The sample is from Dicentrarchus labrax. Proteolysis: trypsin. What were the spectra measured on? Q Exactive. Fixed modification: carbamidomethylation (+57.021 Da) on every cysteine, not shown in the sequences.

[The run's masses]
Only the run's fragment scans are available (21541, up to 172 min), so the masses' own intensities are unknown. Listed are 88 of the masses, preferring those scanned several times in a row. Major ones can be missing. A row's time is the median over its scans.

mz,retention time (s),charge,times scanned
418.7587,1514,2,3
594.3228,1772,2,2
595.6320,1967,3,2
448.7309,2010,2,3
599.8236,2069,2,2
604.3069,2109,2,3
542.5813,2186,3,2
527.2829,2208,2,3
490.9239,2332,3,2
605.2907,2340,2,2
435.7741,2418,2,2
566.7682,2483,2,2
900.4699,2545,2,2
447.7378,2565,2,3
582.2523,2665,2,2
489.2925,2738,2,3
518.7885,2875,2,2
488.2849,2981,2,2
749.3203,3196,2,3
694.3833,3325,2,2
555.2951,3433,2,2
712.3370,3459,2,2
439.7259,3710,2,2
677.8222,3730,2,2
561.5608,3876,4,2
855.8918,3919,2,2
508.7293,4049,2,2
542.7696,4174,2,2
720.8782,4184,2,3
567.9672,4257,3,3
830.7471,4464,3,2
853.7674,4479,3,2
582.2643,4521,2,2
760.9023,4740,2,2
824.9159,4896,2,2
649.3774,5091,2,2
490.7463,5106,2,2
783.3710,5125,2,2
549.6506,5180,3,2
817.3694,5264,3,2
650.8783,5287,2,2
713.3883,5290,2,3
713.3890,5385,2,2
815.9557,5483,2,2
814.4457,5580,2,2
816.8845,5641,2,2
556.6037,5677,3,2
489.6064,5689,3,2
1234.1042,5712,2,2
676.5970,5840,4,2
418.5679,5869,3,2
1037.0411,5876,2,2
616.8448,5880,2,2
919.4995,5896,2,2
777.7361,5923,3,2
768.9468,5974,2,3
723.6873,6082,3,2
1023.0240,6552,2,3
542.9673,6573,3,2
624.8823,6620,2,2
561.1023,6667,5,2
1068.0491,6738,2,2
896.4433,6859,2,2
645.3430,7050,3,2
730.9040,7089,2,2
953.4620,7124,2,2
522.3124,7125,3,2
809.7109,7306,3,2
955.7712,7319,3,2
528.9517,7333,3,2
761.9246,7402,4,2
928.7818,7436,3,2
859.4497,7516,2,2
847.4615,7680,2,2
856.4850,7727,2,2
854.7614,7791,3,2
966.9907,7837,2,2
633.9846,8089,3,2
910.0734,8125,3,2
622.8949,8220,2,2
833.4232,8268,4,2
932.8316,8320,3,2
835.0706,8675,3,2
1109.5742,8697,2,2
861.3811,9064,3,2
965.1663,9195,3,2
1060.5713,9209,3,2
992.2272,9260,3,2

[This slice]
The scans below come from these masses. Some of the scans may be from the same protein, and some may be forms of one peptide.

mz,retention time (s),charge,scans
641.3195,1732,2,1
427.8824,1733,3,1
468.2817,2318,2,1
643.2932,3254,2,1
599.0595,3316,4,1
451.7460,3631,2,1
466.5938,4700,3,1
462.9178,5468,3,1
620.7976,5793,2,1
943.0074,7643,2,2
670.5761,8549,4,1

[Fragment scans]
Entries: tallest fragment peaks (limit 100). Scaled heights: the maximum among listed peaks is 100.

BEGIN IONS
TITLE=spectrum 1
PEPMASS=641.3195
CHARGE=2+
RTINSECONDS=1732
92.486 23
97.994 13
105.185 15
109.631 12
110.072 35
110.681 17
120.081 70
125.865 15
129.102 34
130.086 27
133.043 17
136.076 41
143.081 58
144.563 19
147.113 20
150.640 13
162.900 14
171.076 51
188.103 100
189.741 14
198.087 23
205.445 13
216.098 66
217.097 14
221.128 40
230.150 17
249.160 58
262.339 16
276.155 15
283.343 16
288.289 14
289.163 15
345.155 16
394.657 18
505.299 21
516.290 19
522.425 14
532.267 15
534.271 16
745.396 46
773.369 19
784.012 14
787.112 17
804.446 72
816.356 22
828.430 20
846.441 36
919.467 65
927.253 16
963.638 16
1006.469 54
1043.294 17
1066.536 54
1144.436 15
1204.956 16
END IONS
Matched peaks: {"y1": 147.113, "y2": 276.155, "y4": 505.299, "y7": 804.446, "y8": 919.467, "y9": 1066.536, "b2": 216.098, "b9": 1006.469, "y1-H2O": 129.102, "y1-NH3": 130.086, "b2-H2O": 198.087, "b3-H2O": 345.155, "a2": 188.103, "imm F": 120.081}
Potential peptides:
#1 NTFDGELTKEK (0.99)
Protein: Protein disulfide-isomerase (PDI, U3LS30)

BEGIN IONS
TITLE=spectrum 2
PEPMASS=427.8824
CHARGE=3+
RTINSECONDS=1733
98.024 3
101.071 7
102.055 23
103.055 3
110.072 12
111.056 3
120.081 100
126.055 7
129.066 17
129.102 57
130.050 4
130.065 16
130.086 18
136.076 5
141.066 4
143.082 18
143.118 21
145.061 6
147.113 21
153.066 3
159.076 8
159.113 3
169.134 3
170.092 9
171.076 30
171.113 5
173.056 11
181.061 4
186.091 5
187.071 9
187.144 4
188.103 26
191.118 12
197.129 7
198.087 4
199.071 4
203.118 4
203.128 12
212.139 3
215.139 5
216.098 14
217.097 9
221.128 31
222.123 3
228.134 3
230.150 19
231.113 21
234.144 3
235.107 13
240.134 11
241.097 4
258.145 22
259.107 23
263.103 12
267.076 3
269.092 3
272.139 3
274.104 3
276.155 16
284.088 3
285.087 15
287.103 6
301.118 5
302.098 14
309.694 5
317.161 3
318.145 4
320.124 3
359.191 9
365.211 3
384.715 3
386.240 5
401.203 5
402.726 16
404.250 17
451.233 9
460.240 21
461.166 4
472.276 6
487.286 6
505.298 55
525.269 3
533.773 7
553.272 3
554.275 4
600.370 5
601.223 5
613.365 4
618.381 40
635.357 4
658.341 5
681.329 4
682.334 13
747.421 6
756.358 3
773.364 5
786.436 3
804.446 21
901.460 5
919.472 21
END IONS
Same neutral mass as scan 1, at another charge and at about the same time. Recurring here: that scan's b2, y1, y2, y4, y7 and y8.
Matched peaks: {"y1": 147.113, "y2": 276.155, "y3": 404.250, "y4": 505.298, "y5": 618.381, "y5^2": 309.694, "y6": 747.421, "y7": 804.446, "y7^2": 402.726, "y8": 919.472, "y8^2": 460.240, "y9^2": 533.773, "b2": 216.098, "y1-H2O": 129.102, "y1-NH3": 130.086, "y2-H2O": 258.145, "y3-H2O": 386.240, "y4-H2O": 487.286, "y5-H2O": 600.370, "y6-H2O^2": 365.211, "y7-H2O": 786.436, "y8-H2O": 901.460, "y8-H2O^2": 451.233, "b2-H2O": 198.087, "b2-NH3": 199.071, "b4-NH3": 461.166, "a2": 188.103, "internal DG-CO": 145.061, "internal GE-CO": 159.076, "internal DG": 173.056, "internal GE": 187.071, "internal LT-CO": 187.144, "internal LT-H2O": 197.129, "internal TK-H2O": 212.139, "internal LT": 215.139, "internal TK": 230.150, "internal FD-CO": 235.107, "internal FD": 263.103, "internal DGE-H2O": 284.088, "internal DGE": 302.098, "internal FDG": 320.124, "internal TKE": 359.191, "internal GELT": 401.203, "internal ELTK": 472.276, "imm E": 102.055, "imm F": 120.081}
Potential peptides:
#1 NTFDGELTKEK (0.99)
Protein: Protein disulfide-isomerase (PDI, U3LS30)

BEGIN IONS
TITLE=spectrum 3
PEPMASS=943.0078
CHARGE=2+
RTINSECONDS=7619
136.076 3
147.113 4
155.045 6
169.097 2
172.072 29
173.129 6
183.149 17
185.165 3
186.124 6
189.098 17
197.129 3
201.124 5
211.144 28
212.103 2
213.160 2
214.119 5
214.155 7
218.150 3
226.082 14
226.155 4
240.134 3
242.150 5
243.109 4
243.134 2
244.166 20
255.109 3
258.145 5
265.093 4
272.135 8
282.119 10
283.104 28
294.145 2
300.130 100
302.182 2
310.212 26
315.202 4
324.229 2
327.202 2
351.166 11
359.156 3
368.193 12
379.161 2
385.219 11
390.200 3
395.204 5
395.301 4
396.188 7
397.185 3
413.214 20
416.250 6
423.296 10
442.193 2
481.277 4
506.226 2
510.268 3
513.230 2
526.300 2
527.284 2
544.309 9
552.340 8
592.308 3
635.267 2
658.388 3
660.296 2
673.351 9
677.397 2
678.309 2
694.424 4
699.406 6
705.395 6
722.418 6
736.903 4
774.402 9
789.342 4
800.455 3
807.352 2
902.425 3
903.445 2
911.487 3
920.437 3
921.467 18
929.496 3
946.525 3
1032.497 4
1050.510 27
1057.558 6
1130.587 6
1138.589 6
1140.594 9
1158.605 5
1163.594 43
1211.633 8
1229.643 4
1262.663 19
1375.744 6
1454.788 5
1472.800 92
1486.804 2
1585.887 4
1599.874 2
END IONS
Matched peaks: {"y1": 147.113, "y2": 244.166, "y3": 315.202, "y4": 416.250, "y5": 544.309, "y6": 673.351, "y7": 774.402, "y8": 921.467, "y9": 1050.510, "y10": 1163.594, "y11": 1262.663, "y12": 1375.744, "y13": 1472.800, "y13^2": 736.903, "y14": 1585.887, "b2": 172.072, "b3": 300.130, "b4": 413.214, "b5": 510.268, "b7": 722.418, "y2-H2O": 226.155, "y5-H2O": 526.300, "y5-NH3": 527.284, "y9-H2O": 1032.497, "y13-H2O": 1454.788, "b2-NH3": 155.045, "b3-H2O": 282.119, "b3-NH3": 283.104, "b4-H2O": 395.204, "b4-NH3": 396.188, "b7-NH3": 705.395, "a3": 272.135, "a4": 385.219, "a7": 694.424, "internal AP": 169.097, "internal LP-CO": 183.149, "internal LV-CO": 185.165, "internal LP": 211.144, "internal LV": 213.160, "internal QL-CO": 214.155, "internal QL": 242.150, "internal NQ": 243.109, "internal IE": 243.134, "internal PLV": 310.212, "internal LPL": 324.229, "internal TEQ": 359.156, "internal IEF": 390.200, "internal LPLV": 423.296, "internal FTEQ": 506.226, "internal PLVIE": 552.340, "internal PLVIEF": 699.406}
Potential peptides:
#1 GNQLPLVIEFTEQTAPK (0.99)
Protein: Protein disulfide-isomerase (PDI, U3LS30)

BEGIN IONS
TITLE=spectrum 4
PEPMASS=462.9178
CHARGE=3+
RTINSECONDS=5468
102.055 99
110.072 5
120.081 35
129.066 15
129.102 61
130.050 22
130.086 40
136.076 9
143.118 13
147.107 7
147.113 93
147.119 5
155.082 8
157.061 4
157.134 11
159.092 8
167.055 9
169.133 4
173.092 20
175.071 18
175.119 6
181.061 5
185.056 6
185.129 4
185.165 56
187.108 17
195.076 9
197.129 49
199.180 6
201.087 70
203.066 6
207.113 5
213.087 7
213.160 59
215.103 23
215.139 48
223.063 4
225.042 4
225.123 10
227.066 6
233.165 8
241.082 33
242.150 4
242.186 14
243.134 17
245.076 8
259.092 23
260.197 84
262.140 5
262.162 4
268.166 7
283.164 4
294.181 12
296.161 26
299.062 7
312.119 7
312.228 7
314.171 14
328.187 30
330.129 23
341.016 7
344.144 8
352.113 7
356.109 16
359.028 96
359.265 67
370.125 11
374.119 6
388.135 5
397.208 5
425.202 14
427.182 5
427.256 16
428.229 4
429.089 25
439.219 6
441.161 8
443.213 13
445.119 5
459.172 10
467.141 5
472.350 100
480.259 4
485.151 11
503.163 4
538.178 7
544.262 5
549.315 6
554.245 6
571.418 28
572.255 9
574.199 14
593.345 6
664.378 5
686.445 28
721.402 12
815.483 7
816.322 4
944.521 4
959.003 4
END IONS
Matched peaks: {"y1": 147.113, "y2": 260.197, "y3": 359.265, "y4": 472.350, "y5": 571.418, "y6": 686.445, "y7": 815.483, "y8": 944.521, "b2": 243.134, "b3": 314.171, "b4": 443.213, "b5": 572.255, "b7": 816.322, "y1-H2O": 129.102, "y1-NH3": 130.086, "y2-H2O": 242.186, "b2-H2O": 225.123, "b3-H2O": 296.161, "b4-H2O": 425.202, "b5-H2O": 554.245, "a1": 102.055, "a2": 215.139, "a5": 544.262, "internal AEE-H2O": 312.119, "internal VLV": 312.228, "internal DVL": 328.187, "internal AEE": 330.129, "internal EDV": 344.144, "internal EED-H2O": 356.109, "internal EEE-H2O": 370.125, "internal EED": 374.119, "internal EEE": 388.135, "internal DVLV": 427.256, "internal AEEE": 459.172, "internal EEED": 503.163}
Potential peptides:
#1 EIAEEEDVLVLK (0.99)
Protein: Protein disulfide-isomerase (PDI, U3LS30)

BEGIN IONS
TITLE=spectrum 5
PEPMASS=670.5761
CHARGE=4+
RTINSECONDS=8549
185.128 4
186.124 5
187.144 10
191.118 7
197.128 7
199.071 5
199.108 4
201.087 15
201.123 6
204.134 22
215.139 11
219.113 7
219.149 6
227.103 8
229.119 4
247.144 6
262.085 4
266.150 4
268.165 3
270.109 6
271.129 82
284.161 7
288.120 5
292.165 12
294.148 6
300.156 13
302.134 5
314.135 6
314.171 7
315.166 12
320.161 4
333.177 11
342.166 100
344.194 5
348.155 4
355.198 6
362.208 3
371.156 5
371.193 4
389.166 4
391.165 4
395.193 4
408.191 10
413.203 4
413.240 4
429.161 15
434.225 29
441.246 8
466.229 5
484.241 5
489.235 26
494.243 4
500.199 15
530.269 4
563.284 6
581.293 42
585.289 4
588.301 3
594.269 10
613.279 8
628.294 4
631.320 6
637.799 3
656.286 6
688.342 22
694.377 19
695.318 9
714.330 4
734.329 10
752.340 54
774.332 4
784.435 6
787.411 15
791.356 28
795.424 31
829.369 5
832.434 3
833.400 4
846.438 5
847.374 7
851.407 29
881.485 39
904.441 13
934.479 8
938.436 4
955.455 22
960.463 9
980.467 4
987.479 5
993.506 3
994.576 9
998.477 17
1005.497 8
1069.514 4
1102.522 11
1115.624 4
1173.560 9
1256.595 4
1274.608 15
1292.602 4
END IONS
Matched peaks: {"y2": 204.134, "y3": 333.177, "y4": 434.225, "y5": 581.293, "y6": 694.377, "y7": 795.424, "y8": 955.455, "y9": 1102.522, "y10": 1173.560, "y11": 1274.608, "b2": 292.165, "b7": 791.356, "b8": 904.441, "b9": 1005.497, "b12": 1292.602, "y2-H2O": 186.124, "y3-H2O": 315.166, "y5-H2O": 563.284, "y8-NH3": 938.436, "y11-H2O": 1256.595, "b5-H2O^2": 294.148, "b7-NH3": 774.332, "b9-H2O": 987.479, "b9-H2O^2": 494.243, "internal AES-H2O": 270.109, "internal AES": 288.120, "internal DAI": 300.156, "internal TAE": 302.134, "internal PES": 314.135, "internal TAF": 320.161, "internal TLF-H2O": 344.194, "internal KPE": 355.198, "internal TLF": 362.208, "internal TAES": 389.166, "internal PESD": 429.161, "internal PESDA": 500.199, "internal PESDAI": 613.279}
Potential peptides:
#1 YKPESDAITAESITAFCTLFTEGK (0.99)
Protein: Protein disulfide-isomerase (PDI, U3LS30)

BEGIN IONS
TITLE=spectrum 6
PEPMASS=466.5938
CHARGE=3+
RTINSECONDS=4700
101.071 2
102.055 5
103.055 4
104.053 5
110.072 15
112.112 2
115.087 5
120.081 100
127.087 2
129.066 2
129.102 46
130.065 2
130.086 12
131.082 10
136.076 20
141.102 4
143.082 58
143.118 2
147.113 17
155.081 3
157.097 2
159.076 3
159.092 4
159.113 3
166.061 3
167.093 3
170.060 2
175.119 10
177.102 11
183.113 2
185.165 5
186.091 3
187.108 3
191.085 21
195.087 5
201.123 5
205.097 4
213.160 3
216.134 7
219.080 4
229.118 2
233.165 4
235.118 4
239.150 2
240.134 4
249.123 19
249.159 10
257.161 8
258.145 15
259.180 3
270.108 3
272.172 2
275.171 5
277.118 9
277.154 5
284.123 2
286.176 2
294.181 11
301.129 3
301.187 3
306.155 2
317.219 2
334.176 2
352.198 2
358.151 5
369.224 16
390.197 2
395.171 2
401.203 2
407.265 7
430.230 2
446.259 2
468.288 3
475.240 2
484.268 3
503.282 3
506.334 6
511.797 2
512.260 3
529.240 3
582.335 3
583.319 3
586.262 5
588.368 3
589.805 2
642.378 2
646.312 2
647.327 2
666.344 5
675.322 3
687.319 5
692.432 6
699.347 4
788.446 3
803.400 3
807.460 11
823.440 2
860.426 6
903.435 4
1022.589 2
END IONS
Matched peaks: {"y1": 147.113, "y2": 294.181, "y3": 407.265, "y4": 506.334, "y6": 692.432, "y7": 807.460, "y9": 1022.589, "y9^2": 511.797, "b2": 277.118, "y1-H2O": 129.102, "y1-NH3": 130.086, "y2-NH3": 277.154, "y9-NH3^2": 503.282, "a2": 249.123, "internal SVV": 286.176, "internal DSVV": 401.203, "internal VSKD": 430.230, "imm E": 102.055, "imm F": 120.081}
Potential peptides:
#1 FEVSKDSVVLFK (0.99)
Protein: Protein disulfide-isomerase (PDI, U3LS30)
Probable co-eluting peptide: SMGFIGHYLDQK, 3+, precursor 465.90. Ions: b2 219.080, y2 275.171, y3 390.197, y5 666.344, y6 803.400, y7 860.426

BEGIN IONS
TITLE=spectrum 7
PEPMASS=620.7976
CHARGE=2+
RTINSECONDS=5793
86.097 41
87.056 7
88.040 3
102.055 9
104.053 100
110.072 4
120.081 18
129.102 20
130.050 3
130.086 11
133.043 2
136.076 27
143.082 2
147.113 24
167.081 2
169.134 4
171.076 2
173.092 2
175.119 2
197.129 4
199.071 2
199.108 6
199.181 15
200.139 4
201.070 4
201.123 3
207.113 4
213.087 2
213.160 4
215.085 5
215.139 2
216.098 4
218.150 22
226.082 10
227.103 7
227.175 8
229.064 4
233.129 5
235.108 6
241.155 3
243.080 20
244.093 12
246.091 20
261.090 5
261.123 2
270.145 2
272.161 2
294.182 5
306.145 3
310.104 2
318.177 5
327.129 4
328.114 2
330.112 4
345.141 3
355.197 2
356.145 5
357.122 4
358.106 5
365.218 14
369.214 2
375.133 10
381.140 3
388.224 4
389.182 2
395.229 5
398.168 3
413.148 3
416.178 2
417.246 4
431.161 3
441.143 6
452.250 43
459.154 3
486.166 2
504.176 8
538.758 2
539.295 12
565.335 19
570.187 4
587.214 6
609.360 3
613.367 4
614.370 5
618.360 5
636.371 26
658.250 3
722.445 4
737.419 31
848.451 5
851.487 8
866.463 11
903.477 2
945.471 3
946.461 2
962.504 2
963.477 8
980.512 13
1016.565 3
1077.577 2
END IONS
Matched peaks: {"y1": 147.113, "y2": 218.150, "y3": 365.218, "y4": 452.250, "y5": 565.335, "y6": 636.371, "y7": 737.419, "y7^2": 369.214, "y8": 866.463, "y9": 980.512, "b1": 130.050, "b2": 261.090, "b3": 375.133, "b4": 504.176, "y1-H2O": 129.102, "y1-NH3": 130.086, "y2-H2O": 200.139, "y2-NH3": 201.123, "y6-H2O": 618.360, "y8-H2O": 848.451, "y9-NH3": 963.477, "b2-H2O": 243.080, "b3-H2O": 357.122, "b3-NH3": 358.106, "b4-H2O": 486.166, "b5-H2O": 587.214, "b6-H2O": 658.250, "a1": 102.055, "internal TA": 173.092, "internal SF-CO": 207.113, "internal NE-CO": 216.098, "internal NE-H2O": 226.082, "internal SF": 235.108, "internal NE": 244.093, "internal MN": 246.091, "internal AIS": 272.161, "internal SFA": 306.145, "internal NET-H2O": 327.129, "internal NET": 345.141, "internal NETA": 416.178, "imm L/I": 86.097, "imm N": 87.056, "imm M": 104.053, "imm F": 120.081}
Potential peptides:
#1 (ac)-SMNETAISFAK (0.99)
Protein: ADP/ATP translocase (si:dkey-251i10.1, A0A8P4FVG4)
Probable co-eluting peptide: YPEELTLTFK, 2+, precursor 620.83. Ions: b2 261.123, y2 294.182, y3 395.229, y5 609.360, y6 722.445, y7 851.487, y9 1077.577

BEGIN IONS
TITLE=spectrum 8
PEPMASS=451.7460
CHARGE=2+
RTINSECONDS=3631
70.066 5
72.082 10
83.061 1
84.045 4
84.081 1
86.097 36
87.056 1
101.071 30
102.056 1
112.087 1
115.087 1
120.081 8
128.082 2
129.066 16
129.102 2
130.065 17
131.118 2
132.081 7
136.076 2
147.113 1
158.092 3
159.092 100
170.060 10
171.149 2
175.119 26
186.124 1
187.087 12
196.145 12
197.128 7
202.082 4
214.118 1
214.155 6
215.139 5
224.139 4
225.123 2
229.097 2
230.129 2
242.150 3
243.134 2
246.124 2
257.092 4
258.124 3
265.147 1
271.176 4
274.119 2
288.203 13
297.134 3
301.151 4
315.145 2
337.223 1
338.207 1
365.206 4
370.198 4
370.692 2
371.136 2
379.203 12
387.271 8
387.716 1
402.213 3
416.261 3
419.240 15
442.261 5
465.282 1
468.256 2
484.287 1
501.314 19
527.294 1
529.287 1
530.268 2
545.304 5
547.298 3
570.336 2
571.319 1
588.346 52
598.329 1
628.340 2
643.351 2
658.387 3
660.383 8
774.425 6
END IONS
Matched peaks: {"y1": 175.119, "y2": 288.203, "y3": 387.271, "y4": 501.314, "y5": 588.346, "y6": 774.425, "y6^2": 387.716, "b2": 129.066, "b3": 315.145, "y1-NH3": 158.092, "y2-NH3": 271.176, "y4-NH3": 484.287, "y5-H2O": 570.336, "y5-NH3": 571.319, "y6-NH3^2": 379.203, "b3-H2O": 297.134, "a2": 101.071, "internal NV-CO": 186.124, "internal SN": 202.082, "internal NV": 214.118, "internal AW-CO": 230.129, "internal WS-CO": 246.124, "internal AW": 258.124, "internal WS": 274.119, "internal SNV": 301.151, "imm V": 72.082, "imm L/I": 86.097, "imm N": 87.056, "imm R-NH3": 112.087, "imm W": 159.092}
Potential peptides:
#1 GAWSNVLR (0.65)
#2 GAWSNVIR (0.35)
Leucine and isoleucine cannot be told apart here.
Protein: ADP/ATP translocase (si:dkey-251i10.1, A0A8P4FVG4)

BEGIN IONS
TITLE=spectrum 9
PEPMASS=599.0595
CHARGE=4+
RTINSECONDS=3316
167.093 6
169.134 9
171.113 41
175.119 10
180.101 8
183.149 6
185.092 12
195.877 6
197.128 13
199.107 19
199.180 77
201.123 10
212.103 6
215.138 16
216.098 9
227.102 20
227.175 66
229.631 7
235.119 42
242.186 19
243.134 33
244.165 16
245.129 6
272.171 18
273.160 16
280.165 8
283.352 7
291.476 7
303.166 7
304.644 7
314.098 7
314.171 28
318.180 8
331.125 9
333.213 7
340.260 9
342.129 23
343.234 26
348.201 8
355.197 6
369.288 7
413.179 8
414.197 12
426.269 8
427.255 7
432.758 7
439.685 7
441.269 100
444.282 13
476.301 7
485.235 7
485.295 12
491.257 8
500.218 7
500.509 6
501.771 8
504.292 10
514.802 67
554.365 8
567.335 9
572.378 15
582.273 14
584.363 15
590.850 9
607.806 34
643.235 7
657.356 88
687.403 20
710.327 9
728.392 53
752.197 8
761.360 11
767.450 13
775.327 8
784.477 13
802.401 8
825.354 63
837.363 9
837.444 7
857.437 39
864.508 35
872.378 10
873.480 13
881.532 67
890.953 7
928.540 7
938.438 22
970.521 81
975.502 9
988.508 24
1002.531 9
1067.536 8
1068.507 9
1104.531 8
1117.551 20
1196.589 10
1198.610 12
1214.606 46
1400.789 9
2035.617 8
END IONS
Matched peaks: {"y3": 343.234, "y4": 444.282, "y5": 572.378, "y6": 687.403, "y7": 873.480, "y8": 988.508, "y9": 1117.551, "y10": 1214.606, "y10^2": 607.806, "b2": 242.186, "b4": 476.301, "y4-H2O": 426.269, "y4-NH3": 427.255, "y5-H2O": 554.365, "y10-H2O": 1196.589, "b9-CH4SO": 1002.531}
Potential peptides:
#1 LKPHLM(ox)SQDIPEDWDKTPVK (0.99)
Protein: Protein disulfide-isomerase (PDI, U3LS30)

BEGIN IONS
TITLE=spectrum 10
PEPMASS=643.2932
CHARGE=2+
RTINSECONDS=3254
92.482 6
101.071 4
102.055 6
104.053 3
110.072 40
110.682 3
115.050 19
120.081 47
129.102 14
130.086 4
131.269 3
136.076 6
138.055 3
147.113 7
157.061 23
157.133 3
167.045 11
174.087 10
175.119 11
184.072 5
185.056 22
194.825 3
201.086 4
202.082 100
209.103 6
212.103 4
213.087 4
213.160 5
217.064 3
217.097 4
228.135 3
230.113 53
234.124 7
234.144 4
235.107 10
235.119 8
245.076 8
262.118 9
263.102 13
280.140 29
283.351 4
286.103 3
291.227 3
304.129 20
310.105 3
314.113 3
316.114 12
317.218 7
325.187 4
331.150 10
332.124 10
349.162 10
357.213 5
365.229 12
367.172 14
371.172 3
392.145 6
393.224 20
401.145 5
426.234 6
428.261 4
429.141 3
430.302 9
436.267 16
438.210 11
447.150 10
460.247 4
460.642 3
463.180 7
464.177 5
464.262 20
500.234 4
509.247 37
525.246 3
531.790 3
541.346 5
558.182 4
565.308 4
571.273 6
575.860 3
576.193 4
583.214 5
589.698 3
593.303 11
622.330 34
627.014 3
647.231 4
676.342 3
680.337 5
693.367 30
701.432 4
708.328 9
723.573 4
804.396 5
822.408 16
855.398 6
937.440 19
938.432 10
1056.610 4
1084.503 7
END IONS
Matched peaks: {"y2": 230.113, "y3": 367.172, "y4": 438.210, "y5": 509.247, "y6": 622.330, "y7": 693.367, "y8": 822.408, "y9": 937.440, "y10": 1084.503, "b2": 202.082, "b4": 464.177, "y1-H2O": 115.050, "y2-H2O": 212.103, "y2-NH3": 213.087, "y3-H2O": 349.162, "y7-NH3": 676.342, "y8-H2O": 804.396, "b2-H2O": 184.072, "b2-NH3": 185.056, "b3-NH3": 332.124, "b4-NH3": 447.150, "b5-NH3": 576.193, "b6-NH3": 647.231, "a2": 174.087, "internal EA": 201.086, "internal AH": 209.103, "internal NF-CO": 234.124, "internal FD-CO": 235.107, "internal HP": 235.119, "internal DE": 245.076, "internal NF": 262.118, "internal FD": 263.102, "internal AAH": 280.140, "internal DEA": 316.114, "internal FDE": 392.145, "internal LAAH": 393.224, "internal FDEA": 463.180, "imm E": 102.055, "imm H": 110.072, "imm F": 120.081}
Potential peptides:
#1 SNFDEALAAHPN (0.99)
Protein: Protein disulfide-isomerase (PDI, U3LS30)

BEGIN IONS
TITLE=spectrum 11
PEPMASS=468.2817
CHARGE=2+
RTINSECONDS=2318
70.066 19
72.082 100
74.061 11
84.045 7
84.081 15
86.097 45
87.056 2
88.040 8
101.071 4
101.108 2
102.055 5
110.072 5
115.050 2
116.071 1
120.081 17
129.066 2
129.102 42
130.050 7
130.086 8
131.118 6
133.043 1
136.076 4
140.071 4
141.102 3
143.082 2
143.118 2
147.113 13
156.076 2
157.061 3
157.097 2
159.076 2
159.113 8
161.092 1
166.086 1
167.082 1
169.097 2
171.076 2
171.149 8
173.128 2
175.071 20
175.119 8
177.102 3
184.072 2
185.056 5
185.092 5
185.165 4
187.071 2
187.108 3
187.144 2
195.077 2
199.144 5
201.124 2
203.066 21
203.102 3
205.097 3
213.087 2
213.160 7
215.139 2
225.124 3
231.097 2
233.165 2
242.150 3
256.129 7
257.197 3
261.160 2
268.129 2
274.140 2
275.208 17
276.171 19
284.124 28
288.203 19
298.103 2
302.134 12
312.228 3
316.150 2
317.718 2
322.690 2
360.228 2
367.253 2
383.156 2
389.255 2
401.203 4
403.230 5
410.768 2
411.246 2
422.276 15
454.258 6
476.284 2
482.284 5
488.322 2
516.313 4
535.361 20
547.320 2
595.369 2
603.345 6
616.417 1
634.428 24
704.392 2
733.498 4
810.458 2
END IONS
Matched peaks: {"y1": 147.113, "y2": 275.208, "y3": 422.276, "y4": 535.361, "y5": 634.428, "y5^2": 317.718, "y6": 733.498, "y6^2": 367.253, "y7^2": 410.768, "b2": 203.066, "b3": 302.134, "b4": 401.203, "y1-H2O": 129.102, "y1-NH3": 130.086, "y2-H2O": 257.197, "b2-H2O": 185.056, "b3-H2O": 284.124, "a1": 88.040, "a2": 175.071, "a3": 274.140, "internal SV-CO": 159.113, "internal SV-H2O": 169.097, "internal VV-CO": 171.149, "internal VL-CO": 185.165, "internal SV": 187.108, "internal VV": 199.144, "internal VL": 213.160, "internal LF-CO": 233.165, "internal LF": 261.160, "internal FK": 276.171, "internal VVL": 312.228, "internal VLF": 360.228, "internal LFK": 389.255, "internal VLFK": 488.322, "imm V": 72.082, "imm K-NH3": 84.081, "imm L/I": 86.097, "imm K": 101.108, "imm F": 120.081}
Potential peptides:
#1 DSVVLFKK (0.99)
Protein: Protein disulfide-isomerase (PDI, U3LS30)

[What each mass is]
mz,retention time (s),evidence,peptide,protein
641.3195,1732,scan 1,NTFDGELTKEK,PDI
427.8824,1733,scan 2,NTFDGELTKEK,PDI
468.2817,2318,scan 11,DSVVLFKK,PDI
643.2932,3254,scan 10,SNFDEALAAHPN,PDI
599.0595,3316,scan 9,LKPHLM(ox)SQDIPEDWDKTPVK,PDI
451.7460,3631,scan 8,GAWSNVLR (I or L uncertain),si:dkey-251i10.1
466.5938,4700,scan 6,FEVSKDSVVLFK,PDI
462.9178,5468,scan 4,EIAEEEDVLVLK,PDI
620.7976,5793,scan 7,(ac)-SMNETAISFAK,si:dkey-251i10.1
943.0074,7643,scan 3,GNQLPLVIEFTEQTAPK,PDI
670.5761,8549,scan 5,YKPESDAITAESITAFCTLFTEGK,PDI

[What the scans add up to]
- Scans 1, 2, 3, 4, 5, 6, 9, 10 and 11: 8 peptides of Protein disulfide-isomerase (PDI, U3LS30). These scans cover residues 17-28, 30-41, 194-206, 212-222, 229-245 and 325-368 of its 513 residues.
- Scans 7 and 8: 2 peptides of ADP/ATP translocase (si:dkey-251i10.1, A0A8P4FVG4). These scans cover residues 2-12 and 275-282 of its 300 residues.